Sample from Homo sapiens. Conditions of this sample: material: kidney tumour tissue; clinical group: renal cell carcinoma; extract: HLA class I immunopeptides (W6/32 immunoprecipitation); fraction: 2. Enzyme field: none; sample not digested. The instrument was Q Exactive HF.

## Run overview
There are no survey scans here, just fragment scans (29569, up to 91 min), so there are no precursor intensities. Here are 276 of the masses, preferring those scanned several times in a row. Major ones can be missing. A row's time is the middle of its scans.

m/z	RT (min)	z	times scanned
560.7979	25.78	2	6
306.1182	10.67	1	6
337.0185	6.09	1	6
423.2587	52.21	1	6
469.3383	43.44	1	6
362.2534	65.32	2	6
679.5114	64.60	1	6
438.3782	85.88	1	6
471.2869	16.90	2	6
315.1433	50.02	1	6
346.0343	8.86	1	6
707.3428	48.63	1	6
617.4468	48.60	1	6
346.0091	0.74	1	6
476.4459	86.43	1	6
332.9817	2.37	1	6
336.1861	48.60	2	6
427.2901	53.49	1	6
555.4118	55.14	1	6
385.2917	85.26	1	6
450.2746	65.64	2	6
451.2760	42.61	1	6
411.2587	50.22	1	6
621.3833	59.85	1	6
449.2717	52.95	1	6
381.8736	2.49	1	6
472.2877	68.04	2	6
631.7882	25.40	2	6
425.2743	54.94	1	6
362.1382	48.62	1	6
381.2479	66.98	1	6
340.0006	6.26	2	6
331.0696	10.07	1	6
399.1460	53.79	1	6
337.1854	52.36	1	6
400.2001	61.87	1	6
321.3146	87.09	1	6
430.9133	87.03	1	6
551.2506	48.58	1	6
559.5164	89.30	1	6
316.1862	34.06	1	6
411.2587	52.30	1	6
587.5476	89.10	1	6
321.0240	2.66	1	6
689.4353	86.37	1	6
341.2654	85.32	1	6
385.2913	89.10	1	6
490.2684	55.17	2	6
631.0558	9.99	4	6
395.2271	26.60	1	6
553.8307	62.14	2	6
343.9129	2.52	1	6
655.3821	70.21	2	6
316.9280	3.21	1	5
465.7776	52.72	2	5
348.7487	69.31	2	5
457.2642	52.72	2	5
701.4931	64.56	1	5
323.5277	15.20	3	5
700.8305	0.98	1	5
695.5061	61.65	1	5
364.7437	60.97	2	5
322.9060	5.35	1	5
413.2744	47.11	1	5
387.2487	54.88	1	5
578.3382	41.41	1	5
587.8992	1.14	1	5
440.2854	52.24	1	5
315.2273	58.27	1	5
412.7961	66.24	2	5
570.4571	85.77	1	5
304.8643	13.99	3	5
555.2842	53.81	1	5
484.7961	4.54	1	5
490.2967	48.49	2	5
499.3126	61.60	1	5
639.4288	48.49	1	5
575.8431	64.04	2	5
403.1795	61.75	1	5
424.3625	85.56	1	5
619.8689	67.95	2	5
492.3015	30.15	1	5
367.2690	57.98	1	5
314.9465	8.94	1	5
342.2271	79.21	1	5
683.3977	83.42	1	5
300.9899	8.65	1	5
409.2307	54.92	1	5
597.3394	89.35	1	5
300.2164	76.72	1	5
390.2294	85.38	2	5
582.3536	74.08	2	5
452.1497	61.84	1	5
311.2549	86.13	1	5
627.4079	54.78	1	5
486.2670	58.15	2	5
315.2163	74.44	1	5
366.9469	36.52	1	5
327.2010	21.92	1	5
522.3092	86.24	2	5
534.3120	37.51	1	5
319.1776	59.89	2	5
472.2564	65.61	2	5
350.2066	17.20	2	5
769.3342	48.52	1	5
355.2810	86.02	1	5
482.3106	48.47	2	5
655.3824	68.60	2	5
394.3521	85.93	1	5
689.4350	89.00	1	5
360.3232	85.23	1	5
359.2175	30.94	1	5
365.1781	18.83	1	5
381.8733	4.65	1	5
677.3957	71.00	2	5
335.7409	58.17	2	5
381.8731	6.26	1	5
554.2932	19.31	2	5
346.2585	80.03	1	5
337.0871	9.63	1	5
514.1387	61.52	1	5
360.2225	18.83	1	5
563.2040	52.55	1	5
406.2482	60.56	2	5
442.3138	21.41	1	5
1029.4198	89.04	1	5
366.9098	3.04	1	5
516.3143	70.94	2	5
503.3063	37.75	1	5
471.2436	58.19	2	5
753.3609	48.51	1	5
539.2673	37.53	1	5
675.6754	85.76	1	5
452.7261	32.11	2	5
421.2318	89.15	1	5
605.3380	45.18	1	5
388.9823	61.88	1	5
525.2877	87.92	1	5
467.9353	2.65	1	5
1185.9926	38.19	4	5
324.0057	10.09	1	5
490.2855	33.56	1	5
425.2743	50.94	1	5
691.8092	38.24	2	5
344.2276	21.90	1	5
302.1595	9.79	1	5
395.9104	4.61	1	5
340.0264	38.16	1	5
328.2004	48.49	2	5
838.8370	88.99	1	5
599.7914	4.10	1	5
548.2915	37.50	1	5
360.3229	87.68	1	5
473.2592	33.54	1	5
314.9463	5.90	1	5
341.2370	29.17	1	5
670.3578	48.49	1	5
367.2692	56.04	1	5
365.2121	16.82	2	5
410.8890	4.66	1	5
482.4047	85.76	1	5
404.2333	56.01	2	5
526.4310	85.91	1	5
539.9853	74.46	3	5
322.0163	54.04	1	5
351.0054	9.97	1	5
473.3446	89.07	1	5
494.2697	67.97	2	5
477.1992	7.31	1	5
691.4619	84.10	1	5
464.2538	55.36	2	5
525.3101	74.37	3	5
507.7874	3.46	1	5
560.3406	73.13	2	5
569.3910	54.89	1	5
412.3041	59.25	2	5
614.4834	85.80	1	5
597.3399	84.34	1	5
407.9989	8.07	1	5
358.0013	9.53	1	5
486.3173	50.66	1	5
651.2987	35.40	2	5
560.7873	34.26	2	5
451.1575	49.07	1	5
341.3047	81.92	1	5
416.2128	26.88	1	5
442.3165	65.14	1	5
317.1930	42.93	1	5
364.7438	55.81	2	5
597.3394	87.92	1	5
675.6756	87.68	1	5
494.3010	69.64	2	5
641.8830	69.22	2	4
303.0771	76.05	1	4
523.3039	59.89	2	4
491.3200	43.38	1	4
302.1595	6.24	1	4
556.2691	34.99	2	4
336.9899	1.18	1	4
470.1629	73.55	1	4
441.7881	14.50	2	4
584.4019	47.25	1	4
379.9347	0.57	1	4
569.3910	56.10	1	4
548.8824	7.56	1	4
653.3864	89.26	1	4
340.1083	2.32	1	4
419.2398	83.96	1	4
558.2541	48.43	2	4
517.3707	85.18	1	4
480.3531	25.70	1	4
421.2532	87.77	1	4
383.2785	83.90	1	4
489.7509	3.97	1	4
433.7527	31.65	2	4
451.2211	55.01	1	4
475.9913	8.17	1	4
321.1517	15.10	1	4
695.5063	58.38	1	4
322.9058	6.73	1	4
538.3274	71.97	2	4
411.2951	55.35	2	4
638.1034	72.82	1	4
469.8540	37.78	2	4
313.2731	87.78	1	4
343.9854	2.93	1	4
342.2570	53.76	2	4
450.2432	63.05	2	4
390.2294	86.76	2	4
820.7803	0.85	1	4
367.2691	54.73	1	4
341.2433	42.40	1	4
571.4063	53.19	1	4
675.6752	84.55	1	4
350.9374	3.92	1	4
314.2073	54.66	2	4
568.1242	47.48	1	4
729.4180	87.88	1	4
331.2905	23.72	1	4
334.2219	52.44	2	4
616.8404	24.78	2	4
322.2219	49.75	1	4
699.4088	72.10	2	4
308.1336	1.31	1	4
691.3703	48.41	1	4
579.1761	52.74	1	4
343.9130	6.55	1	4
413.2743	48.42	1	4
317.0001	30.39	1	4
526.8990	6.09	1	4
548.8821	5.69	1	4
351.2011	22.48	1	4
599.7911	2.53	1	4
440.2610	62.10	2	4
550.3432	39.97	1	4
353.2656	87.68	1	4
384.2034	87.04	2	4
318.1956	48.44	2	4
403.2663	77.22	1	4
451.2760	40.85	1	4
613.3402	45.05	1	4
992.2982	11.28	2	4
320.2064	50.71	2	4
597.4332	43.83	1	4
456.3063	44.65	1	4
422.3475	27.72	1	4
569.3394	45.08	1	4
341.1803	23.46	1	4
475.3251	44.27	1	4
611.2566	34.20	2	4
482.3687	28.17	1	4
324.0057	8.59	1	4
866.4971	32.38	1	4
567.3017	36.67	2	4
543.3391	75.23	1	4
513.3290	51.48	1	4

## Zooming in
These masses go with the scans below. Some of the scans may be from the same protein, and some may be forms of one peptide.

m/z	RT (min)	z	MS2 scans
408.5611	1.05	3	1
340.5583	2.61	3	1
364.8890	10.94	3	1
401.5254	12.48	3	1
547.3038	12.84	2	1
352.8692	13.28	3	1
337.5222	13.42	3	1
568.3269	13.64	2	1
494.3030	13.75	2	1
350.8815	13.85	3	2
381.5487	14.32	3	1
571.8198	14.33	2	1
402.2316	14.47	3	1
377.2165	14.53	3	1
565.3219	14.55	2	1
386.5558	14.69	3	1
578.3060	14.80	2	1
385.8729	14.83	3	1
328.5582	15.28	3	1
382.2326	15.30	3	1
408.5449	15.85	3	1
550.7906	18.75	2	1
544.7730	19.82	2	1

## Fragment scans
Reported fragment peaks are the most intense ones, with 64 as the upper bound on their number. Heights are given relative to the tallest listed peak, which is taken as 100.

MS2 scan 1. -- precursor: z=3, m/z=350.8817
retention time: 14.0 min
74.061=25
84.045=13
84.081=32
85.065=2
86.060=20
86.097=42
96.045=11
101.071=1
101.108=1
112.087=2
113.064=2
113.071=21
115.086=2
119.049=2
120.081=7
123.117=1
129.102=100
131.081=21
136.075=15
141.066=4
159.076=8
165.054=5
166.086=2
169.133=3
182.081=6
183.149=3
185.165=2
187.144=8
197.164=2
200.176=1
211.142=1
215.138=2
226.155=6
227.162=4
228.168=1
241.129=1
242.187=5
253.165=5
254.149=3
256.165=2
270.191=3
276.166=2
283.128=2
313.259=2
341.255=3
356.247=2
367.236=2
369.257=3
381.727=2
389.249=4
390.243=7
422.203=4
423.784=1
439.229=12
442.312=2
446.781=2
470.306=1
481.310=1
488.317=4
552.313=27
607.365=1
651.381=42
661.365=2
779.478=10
Explained peaks: y1 +Y = 182.08, y2 +T = 283.13, y3 +R = 439.23, y4 +L = 552.31, y5 +V = 651.38, y6 +K = 779.48, y6^2 = 390.24, y7^2 +L = 446.78, b2 +GT = 159.08, y3-17 = 422.20, y6-17^2 = 381.73, b2-18 = 141.07, b3-18 = 254.15, b5-18 = 481.31, a2 = 131.08, int. LKV = 341.26, int. VLR = 369.26, int. VLRT = 470.31, imm T = 74.06, imm K-17 = 84.08, imm L/I = 86.10, imm K = 101.11, imm R-17 = 112.09, imm Y = 136.08
Best hit: GTLKVLRTY (0.99)

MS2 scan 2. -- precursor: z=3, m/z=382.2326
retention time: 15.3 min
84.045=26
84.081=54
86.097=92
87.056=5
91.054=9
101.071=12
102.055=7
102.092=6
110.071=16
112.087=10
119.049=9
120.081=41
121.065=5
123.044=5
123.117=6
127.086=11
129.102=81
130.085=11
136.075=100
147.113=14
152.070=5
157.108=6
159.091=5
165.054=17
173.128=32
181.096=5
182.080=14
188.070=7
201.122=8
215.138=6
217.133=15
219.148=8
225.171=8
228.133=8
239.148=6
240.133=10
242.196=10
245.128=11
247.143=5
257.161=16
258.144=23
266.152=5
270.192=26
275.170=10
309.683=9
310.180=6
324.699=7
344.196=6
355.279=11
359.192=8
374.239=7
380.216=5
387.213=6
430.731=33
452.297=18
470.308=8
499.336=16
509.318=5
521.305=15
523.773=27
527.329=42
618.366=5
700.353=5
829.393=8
Explained peaks: y1 +K = 147.11, y2 +Q = 275.17, y3 +V = 374.24, y4 +F = 521.31, y5 +P = 618.37, y5^2 = 309.68, b2 +RI = 270.19, b4 +LS = 470.31, b5 +G = 527.33, y1-18 = 129.10, y1-17 = 130.09, y2-18 = 257.16, y2-17 = 258.14, b2-17^2 = 127.09, b4-18 = 452.30, b5-18 = 509.32, a2 = 242.20, a3 = 355.28, a5 = 499.34, int. PFV = 344.20, imm Q-17 = 84.05, imm K-17 = 84.08, imm L/I = 86.10, imm Q = 101.07, imm R-17 = 112.09, imm F = 120.08
Best hit: RILSGPFVQK (0.99)

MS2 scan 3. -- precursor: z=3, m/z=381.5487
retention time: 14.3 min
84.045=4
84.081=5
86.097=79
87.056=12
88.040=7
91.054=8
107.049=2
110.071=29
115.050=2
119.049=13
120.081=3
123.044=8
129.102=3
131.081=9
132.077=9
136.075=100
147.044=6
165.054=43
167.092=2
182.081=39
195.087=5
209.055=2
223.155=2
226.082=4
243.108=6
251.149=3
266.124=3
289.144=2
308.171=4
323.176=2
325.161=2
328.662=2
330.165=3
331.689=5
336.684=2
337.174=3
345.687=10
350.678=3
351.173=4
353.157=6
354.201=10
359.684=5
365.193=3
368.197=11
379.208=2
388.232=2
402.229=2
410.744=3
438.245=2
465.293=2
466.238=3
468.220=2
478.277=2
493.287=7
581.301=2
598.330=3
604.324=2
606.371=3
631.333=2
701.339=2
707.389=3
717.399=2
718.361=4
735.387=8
Explained peaks: y1 +Y = 182.08, b2 +NQ = 243.11, b5 +KNL = 598.33, b6 +H = 735.39, b6^2 = 368.20, b2-17 = 226.08, b4-17 = 468.22, b5-17 = 581.30, b6-17 = 718.36, b6-17^2 = 359.68, a1 = 87.06, a6 = 707.39, int. LH-28 = 223.16, int. LH = 251.15, int. NLH = 365.19, int. NLHI = 478.28, int. KNLH = 493.29, imm Q-17 = 84.05, imm K-17 = 84.08, imm L/I = 86.10, imm H = 110.07, imm Y = 136.08
Best hit: NQKNLHILY (0.98)

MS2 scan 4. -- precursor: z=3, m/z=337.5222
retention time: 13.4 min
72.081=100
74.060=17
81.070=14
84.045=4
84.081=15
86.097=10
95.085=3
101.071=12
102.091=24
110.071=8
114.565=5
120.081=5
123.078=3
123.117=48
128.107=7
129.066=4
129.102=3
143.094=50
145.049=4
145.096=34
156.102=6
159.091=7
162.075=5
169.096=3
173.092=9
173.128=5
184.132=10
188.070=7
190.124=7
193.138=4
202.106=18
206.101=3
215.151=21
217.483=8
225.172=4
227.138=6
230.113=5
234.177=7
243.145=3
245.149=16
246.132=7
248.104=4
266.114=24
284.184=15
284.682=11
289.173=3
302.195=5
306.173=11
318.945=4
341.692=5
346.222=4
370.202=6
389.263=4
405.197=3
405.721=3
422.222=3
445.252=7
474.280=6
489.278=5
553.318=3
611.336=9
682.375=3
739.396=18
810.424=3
Explained peaks: y3 +RLW = 474.28, y4 +H = 611.34, y4^2 = 306.17, y5 +A = 682.38, y5^2 = 341.69, y6 +G = 739.40, y6^2 = 370.20, y7^2 +A = 405.72, a2 = 173.13, int. TAG = 230.11, int. GAHR = 422.22, imm V = 72.08, imm T = 74.06, imm L/I = 86.10, imm H = 110.07, imm W = 159.09
Best hit: VTAGAHRLW (0.99)

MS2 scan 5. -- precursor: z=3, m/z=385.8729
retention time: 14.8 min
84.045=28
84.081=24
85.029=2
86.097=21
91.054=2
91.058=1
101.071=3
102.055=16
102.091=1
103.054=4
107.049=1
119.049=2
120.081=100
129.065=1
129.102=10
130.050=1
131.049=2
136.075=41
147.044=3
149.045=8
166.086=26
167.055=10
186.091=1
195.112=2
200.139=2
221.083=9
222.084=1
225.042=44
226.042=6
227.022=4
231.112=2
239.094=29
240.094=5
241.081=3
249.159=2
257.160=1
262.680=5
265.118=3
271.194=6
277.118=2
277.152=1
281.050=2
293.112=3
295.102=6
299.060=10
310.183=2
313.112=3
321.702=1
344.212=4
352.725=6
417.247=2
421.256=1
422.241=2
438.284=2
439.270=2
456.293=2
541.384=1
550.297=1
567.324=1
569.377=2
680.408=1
Explained peaks: y1 +F = 166.09, b2 +KA = 200.14, b4 +KQ = 456.29, b5 +I = 569.38, y2-18 = 277.12, b4-18 = 438.28, b4-17 = 439.27, b7-18^2 = 422.24, a5 = 541.38, int. IY-28 = 249.16, int. KQ = 257.16, int. YE-28 = 265.12, int. IY = 277.15, int. YE = 293.11, imm E-18 = 84.05, imm K-17 = 84.08, imm L/I = 86.10, imm Q = 101.07, imm E = 102.06, imm F = 120.08, imm Y = 136.08
Best hit: KAKQIYEEF (0.95)

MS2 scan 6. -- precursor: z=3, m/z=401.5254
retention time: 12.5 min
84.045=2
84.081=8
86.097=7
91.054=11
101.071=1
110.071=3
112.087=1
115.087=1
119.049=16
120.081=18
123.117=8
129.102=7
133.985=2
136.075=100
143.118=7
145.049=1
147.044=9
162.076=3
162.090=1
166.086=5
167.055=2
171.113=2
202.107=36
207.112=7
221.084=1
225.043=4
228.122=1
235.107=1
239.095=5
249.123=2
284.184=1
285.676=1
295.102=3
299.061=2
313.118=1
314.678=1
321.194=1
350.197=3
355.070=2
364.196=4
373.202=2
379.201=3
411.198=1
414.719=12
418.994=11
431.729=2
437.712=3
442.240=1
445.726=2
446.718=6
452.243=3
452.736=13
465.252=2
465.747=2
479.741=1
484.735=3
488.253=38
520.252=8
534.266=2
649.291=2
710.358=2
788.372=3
Explained peaks: y1 +F = 166.09, y2 +M[Oxidation] = 313.12, y7^2 = 484.74, y8^2 +A = 520.25, b2 +YA = 235.11, b7^2 = 445.73, y2-64 = 249.12, y4-64 = 534.27, y5-64 = 649.29, y7-64^2 = 452.74, y8-64^2 = 488.25, a2 = 207.11, int. AVRD = 442.24, imm E-18 = 84.05, imm R-17 = 112.09, imm F = 120.08, imm Y = 136.08
Best hit: YAVRDREM[Oxidation]F (0.95)

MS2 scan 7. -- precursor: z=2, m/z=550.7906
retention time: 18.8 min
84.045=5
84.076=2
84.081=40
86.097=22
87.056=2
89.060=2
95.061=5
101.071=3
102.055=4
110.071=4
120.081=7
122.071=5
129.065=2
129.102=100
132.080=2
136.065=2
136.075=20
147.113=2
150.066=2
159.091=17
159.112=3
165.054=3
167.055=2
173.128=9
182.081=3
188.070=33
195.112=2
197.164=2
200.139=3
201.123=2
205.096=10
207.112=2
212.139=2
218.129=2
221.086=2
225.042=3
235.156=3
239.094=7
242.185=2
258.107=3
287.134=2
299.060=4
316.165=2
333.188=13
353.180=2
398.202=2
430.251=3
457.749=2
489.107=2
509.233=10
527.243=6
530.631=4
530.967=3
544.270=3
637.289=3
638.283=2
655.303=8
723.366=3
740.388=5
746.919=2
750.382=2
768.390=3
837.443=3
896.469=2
Explained peaks: y1 +W = 205.10, y2 +K = 333.19, b4 = 398.20, b5 +E = 527.24, b6 +Q = 655.30, b7 +I = 768.39, b8 +K = 896.47, y2-17 = 316.17, b5-18 = 509.23, b6-18 = 637.29, b6-17 = 638.28, b7-18 = 750.38, a1 = 84.05, a7 = 740.39, imm K-17 = 84.08, imm L/I = 86.10, imm Q = 101.07, imm E = 102.06, imm W = 159.09
Best hit: [Gln->pyro-Glu]-QSAKEQIKW (0.99)

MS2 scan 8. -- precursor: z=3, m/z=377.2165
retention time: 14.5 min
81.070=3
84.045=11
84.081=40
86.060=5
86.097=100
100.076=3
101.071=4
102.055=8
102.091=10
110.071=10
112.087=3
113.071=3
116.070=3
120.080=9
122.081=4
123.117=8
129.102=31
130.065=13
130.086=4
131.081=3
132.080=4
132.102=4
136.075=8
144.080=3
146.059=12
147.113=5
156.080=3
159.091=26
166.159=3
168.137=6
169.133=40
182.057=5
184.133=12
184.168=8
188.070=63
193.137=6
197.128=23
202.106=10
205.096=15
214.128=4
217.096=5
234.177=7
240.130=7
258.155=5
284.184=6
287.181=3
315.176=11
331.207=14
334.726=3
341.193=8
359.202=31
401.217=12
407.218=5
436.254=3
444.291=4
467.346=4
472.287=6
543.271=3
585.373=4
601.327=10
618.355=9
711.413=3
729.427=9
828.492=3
Explained peaks: y1 +W = 205.10, y3 +PV = 401.22, b2 +RT = 258.16, b3 +T = 359.20, b4 +I = 472.29, b5 +E = 601.33, b6 +K = 729.43, b3-18 = 341.19, b6-18 = 711.41, a3 = 331.21, a4 = 444.29, imm E-18 = 84.05, imm K-17 = 84.08, imm L/I = 86.10, imm E = 102.06, imm R-17 = 112.09, imm W = 159.09
Best hit: RTTIEKPVW (0.99)

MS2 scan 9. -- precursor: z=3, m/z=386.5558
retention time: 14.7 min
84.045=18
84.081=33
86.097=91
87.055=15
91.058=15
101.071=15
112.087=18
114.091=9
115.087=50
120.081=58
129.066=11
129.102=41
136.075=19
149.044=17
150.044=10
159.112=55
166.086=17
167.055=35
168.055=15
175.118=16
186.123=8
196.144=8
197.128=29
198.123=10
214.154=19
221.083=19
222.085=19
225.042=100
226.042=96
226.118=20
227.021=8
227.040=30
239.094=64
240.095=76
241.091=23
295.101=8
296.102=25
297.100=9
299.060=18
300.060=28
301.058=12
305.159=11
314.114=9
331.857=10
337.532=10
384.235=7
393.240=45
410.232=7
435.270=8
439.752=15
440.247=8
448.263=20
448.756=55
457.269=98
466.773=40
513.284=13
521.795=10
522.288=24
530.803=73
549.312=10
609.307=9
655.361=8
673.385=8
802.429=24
Explained peaks: y1 +F = 166.09, y3 +IR = 435.27, y4 +N = 549.31, y6^2 +NR = 410.23, y7^2 +I = 466.77, y8^2 +Q = 530.80, b2 +PQ = 226.12, y2-17 = 305.16, y6-17 = 802.43, y8-17^2 = 522.29, a2 = 198.12, int. INR = 384.24, imm Q-17 = 84.05, imm L/I = 86.10, imm N = 87.06, imm Q = 101.07, imm R-17 = 112.09, imm F = 120.08
Best hit: PQINRNIRF (0.98)

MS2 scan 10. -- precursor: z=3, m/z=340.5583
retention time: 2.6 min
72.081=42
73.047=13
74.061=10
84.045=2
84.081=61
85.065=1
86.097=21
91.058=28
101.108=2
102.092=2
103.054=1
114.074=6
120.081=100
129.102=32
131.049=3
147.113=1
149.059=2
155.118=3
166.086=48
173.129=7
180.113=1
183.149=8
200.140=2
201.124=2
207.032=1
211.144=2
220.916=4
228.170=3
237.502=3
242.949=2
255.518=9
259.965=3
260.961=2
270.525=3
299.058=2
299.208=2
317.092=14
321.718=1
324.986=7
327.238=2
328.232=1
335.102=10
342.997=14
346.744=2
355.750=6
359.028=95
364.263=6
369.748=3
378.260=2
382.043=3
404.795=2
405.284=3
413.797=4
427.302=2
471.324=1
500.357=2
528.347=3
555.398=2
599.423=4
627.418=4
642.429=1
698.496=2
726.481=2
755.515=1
Explained peaks: y1 +F = 166.09, b2 +KV = 228.17, b4 +KA = 427.30, b5 +K = 555.40, b6 +S = 642.43, b6^2 = 321.72, b7 +I = 755.52, b7^2 = 378.26, b2-17 = 211.14, b7-17^2 = 369.75, a1 = 101.11, int. VKA = 299.21, int. KAK = 328.23, imm V = 72.08, imm K-17 = 84.08, imm L/I = 86.10, imm F = 120.08
Best hit: KVKAKSIVF (0.99)

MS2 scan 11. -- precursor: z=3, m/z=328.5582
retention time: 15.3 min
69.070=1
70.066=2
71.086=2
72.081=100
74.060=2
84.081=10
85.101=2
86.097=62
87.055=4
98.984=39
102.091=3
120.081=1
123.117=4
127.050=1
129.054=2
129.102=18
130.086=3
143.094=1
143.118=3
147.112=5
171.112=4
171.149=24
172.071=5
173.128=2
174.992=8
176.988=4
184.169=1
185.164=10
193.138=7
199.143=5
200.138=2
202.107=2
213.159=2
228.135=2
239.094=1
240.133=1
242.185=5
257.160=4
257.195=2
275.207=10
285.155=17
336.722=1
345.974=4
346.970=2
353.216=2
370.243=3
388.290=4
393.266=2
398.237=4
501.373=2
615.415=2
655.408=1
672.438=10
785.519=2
Explained peaks: y1 +K = 147.11, y1^2 = 74.06, y2 +K = 275.21, y3 +I = 388.29, y4 +I = 501.37, y5 +N = 615.42, y6 +G = 672.44, y6^2 = 336.72, y7 +L = 785.52, y7^2 = 393.27, b2 +VV = 199.14, y1-18 = 129.10, y1-17 = 130.09, y2-18 = 257.20, y6-17 = 655.41, a2 = 171.15, int. LG-28 = 143.12, int. LG = 171.11, int. GN = 172.07, int. VL-28 = 185.16, int. NI-28 = 200.14, int. VL = 213.16, int. NI = 228.14, int. IK = 242.19, int. LGN = 285.16, int. LGNI = 398.24, imm V = 72.08, imm K-17 = 84.08, imm L/I = 86.10, imm N = 87.06
Best hit: VVLGNIIKK (0.99)

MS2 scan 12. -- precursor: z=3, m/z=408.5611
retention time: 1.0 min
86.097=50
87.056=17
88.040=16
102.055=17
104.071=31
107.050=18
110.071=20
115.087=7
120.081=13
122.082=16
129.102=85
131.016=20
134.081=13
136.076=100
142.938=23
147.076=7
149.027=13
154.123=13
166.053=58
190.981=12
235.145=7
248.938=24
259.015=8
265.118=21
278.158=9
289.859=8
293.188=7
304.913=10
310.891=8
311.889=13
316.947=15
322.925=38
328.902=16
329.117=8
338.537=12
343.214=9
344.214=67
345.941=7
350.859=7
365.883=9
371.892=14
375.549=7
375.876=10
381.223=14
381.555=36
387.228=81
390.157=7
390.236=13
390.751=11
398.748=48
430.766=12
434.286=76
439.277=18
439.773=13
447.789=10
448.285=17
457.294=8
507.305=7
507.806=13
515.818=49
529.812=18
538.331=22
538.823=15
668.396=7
Explained peaks: y1 +M[Oxidation] = 166.05, y2 +Y = 329.12, b4^2 = 278.16, b5 +L = 668.40, b6^2 +K = 398.75, b7^2 +V = 448.29, b8^2 +Y = 529.81, y1-64 = 102.06, y2-64 = 265.12, b6-17^2 = 390.24, b7-18^2 = 439.28, b7-17^2 = 439.77, a1 = 87.06, parent-64^3 = 387.23, imm L/I = 86.10, imm Y = 136.08
Best hit: NQRRLKVYM[Oxidation] (0.98)

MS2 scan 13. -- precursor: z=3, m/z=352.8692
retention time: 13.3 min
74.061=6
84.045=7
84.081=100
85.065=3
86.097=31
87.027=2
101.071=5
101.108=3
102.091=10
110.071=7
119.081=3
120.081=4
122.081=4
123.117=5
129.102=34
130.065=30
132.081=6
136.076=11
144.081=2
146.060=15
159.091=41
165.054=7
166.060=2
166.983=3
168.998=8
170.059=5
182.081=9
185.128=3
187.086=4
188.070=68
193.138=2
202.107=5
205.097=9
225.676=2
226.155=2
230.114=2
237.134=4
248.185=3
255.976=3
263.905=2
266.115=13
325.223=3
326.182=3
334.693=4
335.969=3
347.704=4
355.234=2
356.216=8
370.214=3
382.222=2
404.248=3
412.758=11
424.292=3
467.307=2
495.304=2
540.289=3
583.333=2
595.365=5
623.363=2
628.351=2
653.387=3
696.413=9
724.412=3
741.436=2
Explained peaks: y1 +W = 205.10, b6^2 = 334.69, b7^2 +A = 370.21, y1-18 = 187.09, b6-17^2 = 326.18, a1 = 101.11, imm T = 74.06, imm Q-17 = 84.05, imm K-17 = 84.08, imm L/I = 86.10, imm Q = 101.07, imm W = 159.09
Best hit: KTQGPRALW (0.90)

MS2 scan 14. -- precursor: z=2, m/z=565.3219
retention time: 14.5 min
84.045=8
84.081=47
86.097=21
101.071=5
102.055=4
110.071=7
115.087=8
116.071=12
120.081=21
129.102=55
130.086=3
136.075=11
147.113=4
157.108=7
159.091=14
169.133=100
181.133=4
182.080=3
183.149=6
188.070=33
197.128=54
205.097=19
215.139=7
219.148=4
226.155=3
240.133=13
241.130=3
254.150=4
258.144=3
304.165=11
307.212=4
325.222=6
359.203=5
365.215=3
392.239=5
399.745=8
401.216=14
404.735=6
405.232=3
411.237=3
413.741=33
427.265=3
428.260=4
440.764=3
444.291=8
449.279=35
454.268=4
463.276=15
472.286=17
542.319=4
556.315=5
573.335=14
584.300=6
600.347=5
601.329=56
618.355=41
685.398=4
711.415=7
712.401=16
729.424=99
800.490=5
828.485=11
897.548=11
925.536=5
Same neutral mass as scan 8, in a different charge state and at about the same time. Recurring here: scan 8's b3, b4, b5, b6, y1 and y3.
Explained peaks: y1 +W = 205.10, y2 +V = 304.17, y3 +P = 401.22, b3 +RTT = 359.20, b4 +I = 472.29, b5 +E = 601.33, b6 +K = 729.42, b6^2 = 365.22, b7^2 +P = 413.74, b8 +V = 925.54, b8^2 = 463.28, b2-17 = 241.13, b5-17 = 584.30, b6-18 = 711.42, b6-17 = 712.40, b7-18^2 = 404.74, b7-17^2 = 405.23, a4 = 444.29, a5 = 573.34, a8 = 897.55, parent-18^2 = 556.32, int. KPV = 325.22, int. EKPV = 454.27, imm E-18 = 84.05, imm K-17 = 84.08, imm L/I = 86.10, imm E = 102.06, imm W = 159.09
Best hit: RTTIEKPVW (0.99)

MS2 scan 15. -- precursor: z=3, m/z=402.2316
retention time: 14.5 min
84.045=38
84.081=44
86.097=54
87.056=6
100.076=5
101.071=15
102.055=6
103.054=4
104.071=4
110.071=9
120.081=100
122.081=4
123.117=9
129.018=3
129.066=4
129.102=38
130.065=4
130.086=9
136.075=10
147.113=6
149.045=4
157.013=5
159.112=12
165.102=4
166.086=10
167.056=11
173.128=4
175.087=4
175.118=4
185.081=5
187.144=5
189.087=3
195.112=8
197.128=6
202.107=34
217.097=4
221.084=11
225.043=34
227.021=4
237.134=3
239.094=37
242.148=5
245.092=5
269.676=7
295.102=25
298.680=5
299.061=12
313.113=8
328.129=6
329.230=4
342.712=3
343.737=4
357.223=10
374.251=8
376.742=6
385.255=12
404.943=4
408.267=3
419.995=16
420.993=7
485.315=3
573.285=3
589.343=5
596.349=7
Explained peaks: y1 +F = 166.09, b3 +RSI = 357.22, b4 +K = 485.32, b6^2 +AQ = 342.71, b5-18^2 = 269.68, a3 = 329.23, imm Q-17 = 84.05, imm K-17 = 84.08, imm L/I = 86.10, imm N = 87.06, imm Q = 101.07, imm F = 120.08
Best hit: RSIKAQLQNF (0.70)

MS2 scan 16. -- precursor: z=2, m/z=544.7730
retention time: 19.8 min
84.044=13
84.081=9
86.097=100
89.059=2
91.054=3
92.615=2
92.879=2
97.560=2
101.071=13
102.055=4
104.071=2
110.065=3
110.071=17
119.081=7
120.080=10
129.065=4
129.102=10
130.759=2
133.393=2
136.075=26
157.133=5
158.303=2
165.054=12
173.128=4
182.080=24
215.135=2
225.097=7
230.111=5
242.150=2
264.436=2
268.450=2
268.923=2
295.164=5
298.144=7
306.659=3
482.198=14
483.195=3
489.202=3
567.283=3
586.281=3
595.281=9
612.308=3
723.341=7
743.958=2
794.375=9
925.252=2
Explained peaks: y1 +Y = 182.08, y2 +L = 295.16, b2 +HS = 225.10, b4 +EQ = 482.20, b5 +L = 595.28, b5^2 = 298.14, b6 +Q = 723.34, b7 +A = 794.38, a5 = 567.28, int. QL = 242.15, imm E-18 = 84.04, imm L/I = 86.10, imm Q = 101.07, imm E = 102.06, imm H = 110.07, imm Y = 136.08
Best hit: HSEQLQALY (0.99)

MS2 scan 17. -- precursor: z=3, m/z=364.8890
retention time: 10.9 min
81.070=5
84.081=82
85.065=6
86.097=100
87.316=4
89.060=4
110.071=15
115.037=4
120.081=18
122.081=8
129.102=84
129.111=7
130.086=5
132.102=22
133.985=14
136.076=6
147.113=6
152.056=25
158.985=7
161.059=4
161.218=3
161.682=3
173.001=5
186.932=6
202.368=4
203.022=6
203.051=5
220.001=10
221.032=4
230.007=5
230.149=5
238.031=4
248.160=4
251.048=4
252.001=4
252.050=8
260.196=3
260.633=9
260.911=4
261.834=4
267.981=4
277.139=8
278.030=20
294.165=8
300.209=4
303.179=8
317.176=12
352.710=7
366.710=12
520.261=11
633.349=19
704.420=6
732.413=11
Explained peaks: y1 +L = 132.10, y2 +K = 260.20, b2 +HR = 294.17, b4 +PE = 520.26, b4^2 = 260.63, b5 +L = 633.35, b5^2 = 317.18, b6 +V = 732.41, b6^2 = 366.71, b2-17 = 277.14, a6 = 704.42, imm K-17 = 84.08, imm L/I = 86.10, imm H = 110.07
Best hit: HRPELVTKL (0.99)

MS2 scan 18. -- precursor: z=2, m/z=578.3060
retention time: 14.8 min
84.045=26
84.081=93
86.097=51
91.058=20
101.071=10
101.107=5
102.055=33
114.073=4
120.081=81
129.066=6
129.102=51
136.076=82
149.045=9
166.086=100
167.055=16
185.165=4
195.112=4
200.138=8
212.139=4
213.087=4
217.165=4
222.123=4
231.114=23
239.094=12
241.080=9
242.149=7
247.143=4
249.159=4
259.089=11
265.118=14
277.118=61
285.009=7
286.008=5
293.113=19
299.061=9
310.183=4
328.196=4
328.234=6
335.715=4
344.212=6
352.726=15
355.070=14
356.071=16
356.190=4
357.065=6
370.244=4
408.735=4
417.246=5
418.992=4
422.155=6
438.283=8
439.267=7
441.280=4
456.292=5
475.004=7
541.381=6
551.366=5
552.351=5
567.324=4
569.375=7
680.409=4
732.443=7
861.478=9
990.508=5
Same neutral mass as scan 5, in a different charge state and at about the same time. Recurring here: scan 5's b2, b4, b5 and y1.
Explained peaks: y1 +F = 166.09, b2 +KA = 200.14, b3 +K = 328.23, b4 +Q = 456.29, b5 +I = 569.38, b6 +Y = 732.44, b7 +E = 861.48, b8 +E = 990.51, y2-18 = 277.12, b4-18 = 438.28, b4-17 = 439.27, b5-18 = 551.37, b5-17 = 552.35, a1 = 101.11, a5 = 541.38, int. EE-18 = 241.08, int. QI = 242.15, int. EE = 259.09, int. YE-28 = 265.12, int. YE = 293.11, int. AKQ = 328.20, int. KQI = 370.24, int. YEE = 422.16, int. AKQI = 441.28, imm E-18 = 84.05, imm K-17 = 84.08, imm L/I = 86.10, imm Q = 101.07, imm E = 102.06, imm F = 120.08, imm Y = 136.08
Best hit: KAKQIYEEF (0.99)

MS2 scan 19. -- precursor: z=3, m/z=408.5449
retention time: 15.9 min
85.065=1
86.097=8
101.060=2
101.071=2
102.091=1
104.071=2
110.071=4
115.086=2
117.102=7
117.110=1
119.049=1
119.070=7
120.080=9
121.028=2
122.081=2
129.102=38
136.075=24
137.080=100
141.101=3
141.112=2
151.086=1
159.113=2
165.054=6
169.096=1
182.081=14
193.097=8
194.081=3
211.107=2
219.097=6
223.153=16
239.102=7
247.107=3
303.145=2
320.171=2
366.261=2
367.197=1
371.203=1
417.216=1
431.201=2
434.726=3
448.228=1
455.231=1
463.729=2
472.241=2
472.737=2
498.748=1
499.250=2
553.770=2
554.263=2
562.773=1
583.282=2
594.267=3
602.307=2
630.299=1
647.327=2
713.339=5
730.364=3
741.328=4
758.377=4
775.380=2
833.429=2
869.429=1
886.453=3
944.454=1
Explained peaks: y1 +Y = 182.08, y2 +G = 239.10, y3 +K = 367.20, y6 +RYF = 833.43, y6^2 = 417.22, y7^2 +Y = 498.75, y8^2 +Q = 562.77, y8-17^2 = 554.26, b2-17 = 211.11, imm Q = 101.07, imm F = 120.08, imm Y = 136.08
Best hit: VQYRYFKGY (0.99)

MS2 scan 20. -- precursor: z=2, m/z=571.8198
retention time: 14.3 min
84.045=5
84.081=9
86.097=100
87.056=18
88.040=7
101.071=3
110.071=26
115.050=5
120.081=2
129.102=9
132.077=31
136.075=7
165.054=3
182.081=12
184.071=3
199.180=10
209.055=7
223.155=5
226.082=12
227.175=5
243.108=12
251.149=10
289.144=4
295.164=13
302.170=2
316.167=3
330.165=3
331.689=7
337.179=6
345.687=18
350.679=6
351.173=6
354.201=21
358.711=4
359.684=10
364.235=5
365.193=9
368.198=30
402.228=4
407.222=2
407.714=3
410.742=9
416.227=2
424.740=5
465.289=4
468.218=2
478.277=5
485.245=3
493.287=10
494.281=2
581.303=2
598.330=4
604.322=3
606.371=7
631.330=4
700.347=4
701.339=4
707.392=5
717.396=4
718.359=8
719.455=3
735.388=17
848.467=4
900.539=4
The same neutral mass as scan 3, at another charge and at about the same time. Recurring here: that scan's b2, b5, b6, b6^2 and y1.
Explained peaks: y1 +Y = 182.08, y2 +L = 295.16, b2 +NQ = 243.11, b4 +KN = 485.25, b5 +L = 598.33, b6 +H = 735.39, b6^2 = 368.20, b7 +I = 848.47, b7^2 = 424.74, b2-17 = 226.08, b4-17 = 468.22, b5-17 = 581.30, b6-17 = 718.36, b6-17^2 = 359.68, b7-17^2 = 416.23, a1 = 87.06, a6 = 707.39, int. IL-28 = 199.18, int. LH-28 = 223.16, int. IL = 227.18, int. LH = 251.15, int. LHI = 364.24, int. NLH = 365.19, int. NLHI = 478.28, int. KNLH = 493.29, imm Q-17 = 84.05, imm K-17 = 84.08, imm L/I = 86.10, imm Q = 101.07, imm H = 110.07, imm Y = 136.08
Best hit: NQKNLHILY (0.99)

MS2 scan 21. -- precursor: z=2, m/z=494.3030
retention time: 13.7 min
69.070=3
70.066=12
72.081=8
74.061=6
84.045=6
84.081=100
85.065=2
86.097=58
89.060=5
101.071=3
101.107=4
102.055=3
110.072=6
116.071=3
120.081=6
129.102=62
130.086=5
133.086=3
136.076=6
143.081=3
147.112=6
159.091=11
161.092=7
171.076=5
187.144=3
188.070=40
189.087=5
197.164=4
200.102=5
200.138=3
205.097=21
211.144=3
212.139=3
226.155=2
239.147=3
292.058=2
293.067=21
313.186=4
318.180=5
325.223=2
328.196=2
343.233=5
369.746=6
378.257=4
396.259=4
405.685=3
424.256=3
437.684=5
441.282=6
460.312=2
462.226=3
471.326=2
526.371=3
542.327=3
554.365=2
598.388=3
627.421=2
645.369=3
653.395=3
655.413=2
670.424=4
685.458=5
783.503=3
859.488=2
Explained peaks: y1 +W = 205.10, y2 +I = 318.18, y5 +KAQ = 645.37, b3 +KTI = 343.23, b4 +K = 471.33, b6 +AQ = 670.42, b7 +I = 783.50, b2-18 = 212.14, b3-18 = 325.22, b6-17 = 653.40, a1 = 101.11, int. AQI = 313.19, int. KAQ = 328.20, int. IKAQ = 441.28, imm T = 74.06, imm Q-17 = 84.05, imm K-17 = 84.08, imm L/I = 86.10, imm Q = 101.07, imm W = 159.09
Best hit: KTIKAQIW (0.99)

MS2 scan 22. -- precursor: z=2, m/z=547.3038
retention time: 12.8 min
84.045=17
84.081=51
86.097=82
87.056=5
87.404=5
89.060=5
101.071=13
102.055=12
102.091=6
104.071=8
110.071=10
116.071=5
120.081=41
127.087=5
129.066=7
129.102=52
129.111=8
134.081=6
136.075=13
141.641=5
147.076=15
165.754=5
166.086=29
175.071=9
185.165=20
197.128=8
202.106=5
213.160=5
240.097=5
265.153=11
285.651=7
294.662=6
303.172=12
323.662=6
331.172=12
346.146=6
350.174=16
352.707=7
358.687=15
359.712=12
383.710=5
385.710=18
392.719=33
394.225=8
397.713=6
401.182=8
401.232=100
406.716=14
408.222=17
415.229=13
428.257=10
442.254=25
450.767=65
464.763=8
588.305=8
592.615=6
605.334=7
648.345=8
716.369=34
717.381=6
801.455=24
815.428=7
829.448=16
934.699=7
Explained peaks: y1 +F = 166.09, y2 +V = 265.15, b2 +SS = 175.07, b3 +R = 331.17, b5 +KE = 588.31, b5^2 = 294.66, b6 +Q = 716.37, b6^2 = 358.69, b7 +L = 829.45, b7^2 = 415.23, b8^2 +V = 464.76, b5-18^2 = 285.65, b6-17^2 = 350.17, b7-17^2 = 406.72, a2 = 147.08, a7 = 801.46, imm E-18 = 84.05, imm K-17 = 84.08, imm L/I = 86.10, imm Q = 101.07, imm E = 102.06, imm F = 120.08
Best hit: SSRKEQLVF (0.99)

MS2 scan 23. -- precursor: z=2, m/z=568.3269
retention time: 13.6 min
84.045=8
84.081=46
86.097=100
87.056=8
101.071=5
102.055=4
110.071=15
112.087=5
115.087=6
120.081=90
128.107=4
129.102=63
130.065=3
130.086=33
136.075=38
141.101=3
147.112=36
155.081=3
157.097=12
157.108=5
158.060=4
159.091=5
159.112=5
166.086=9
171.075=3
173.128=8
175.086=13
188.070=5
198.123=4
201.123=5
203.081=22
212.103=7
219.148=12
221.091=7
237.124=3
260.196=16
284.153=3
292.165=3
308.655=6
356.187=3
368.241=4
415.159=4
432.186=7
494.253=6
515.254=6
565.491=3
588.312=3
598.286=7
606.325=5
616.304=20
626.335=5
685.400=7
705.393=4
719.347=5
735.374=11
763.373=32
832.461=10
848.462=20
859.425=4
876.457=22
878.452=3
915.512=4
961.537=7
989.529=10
Explained peaks: y1 +K = 147.11, y2 +L = 260.20, b4 = 515.25, b5 +T = 616.30, b5^2 = 308.66, b6 +F = 763.37, b7 +I = 876.46, b8 +L = 989.53, y1-18 = 129.10, y1-17 = 130.09, y8-18 = 961.54, b5-18 = 598.29, b7-17 = 859.43, a5 = 588.31, a6 = 735.37, a7 = 848.46, imm E-18 = 84.05, imm K-17 = 84.08, imm L/I = 86.10, imm Q = 101.07, imm E = 102.06, imm R-17 = 112.09, imm F = 120.08
Best hit: RTEQTFILK (0.99)

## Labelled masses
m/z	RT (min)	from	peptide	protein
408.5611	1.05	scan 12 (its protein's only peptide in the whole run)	NQRRLKVYM[Oxidation]	ARMCX3 (rests on one peptide)
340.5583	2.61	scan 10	KVKAKSIVF	RAN
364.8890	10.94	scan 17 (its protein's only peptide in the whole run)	HRPELVTKL	NAA25 (rests on one peptide)
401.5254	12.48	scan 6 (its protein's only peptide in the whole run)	YAVRDREM[Oxidation]F	NDUFC2 (or a close relative) (rests on one peptide)
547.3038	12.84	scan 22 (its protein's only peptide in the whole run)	SSRKEQLVF	VPS52 (rests on one peptide)
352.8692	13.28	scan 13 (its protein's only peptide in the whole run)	KTQGPRALW	SLC25A46 (rests on one peptide)
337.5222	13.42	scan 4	VTAGAHRLW	SCD5
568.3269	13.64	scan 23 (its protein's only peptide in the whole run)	RTEQTFILK	RPS6KC1 (rests on one peptide)
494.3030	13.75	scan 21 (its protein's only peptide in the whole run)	KTIKAQIW	RAB11B (or a close relative) (rests on one peptide)
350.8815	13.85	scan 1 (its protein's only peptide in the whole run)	GTLKVLRTY	C4A (or a close relative) (rests on one peptide)
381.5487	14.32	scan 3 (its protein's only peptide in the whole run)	NQKNLHILY	RASSF6 (rests on one peptide)
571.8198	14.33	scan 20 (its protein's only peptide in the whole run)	NQKNLHILY	RASSF6 (rests on one peptide)
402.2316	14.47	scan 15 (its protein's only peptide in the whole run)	RSIKAQLQNF (uncertain)	ACAP2, if the peptide is right (rests on one peptide)
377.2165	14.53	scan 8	RTTIEKPVW	CP
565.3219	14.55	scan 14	RTTIEKPVW	CP
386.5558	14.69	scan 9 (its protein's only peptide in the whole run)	PQINRNIRF	KDM3B (rests on one peptide)
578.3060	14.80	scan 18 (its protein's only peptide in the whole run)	KAKQIYEEF	RGS5 (rests on one peptide)
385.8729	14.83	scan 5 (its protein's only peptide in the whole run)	KAKQIYEEF	RGS5 (rests on one peptide)
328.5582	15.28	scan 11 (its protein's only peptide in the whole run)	VVLGNIIKK	KCNAB2 (rests on one peptide)
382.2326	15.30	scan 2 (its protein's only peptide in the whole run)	RILSGPFVQK	GART (rests on one peptide)
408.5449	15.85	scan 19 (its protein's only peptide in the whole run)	VQYRYFKGY	GPCPD1 (rests on one peptide)
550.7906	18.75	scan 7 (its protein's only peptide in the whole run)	[Gln->pyro-Glu]-QSAKEQIKW	COPZ1 (or a close relative) (rests on one peptide)
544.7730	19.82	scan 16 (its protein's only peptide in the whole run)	HSEQLQALY	TXNDC11 (rests on one peptide)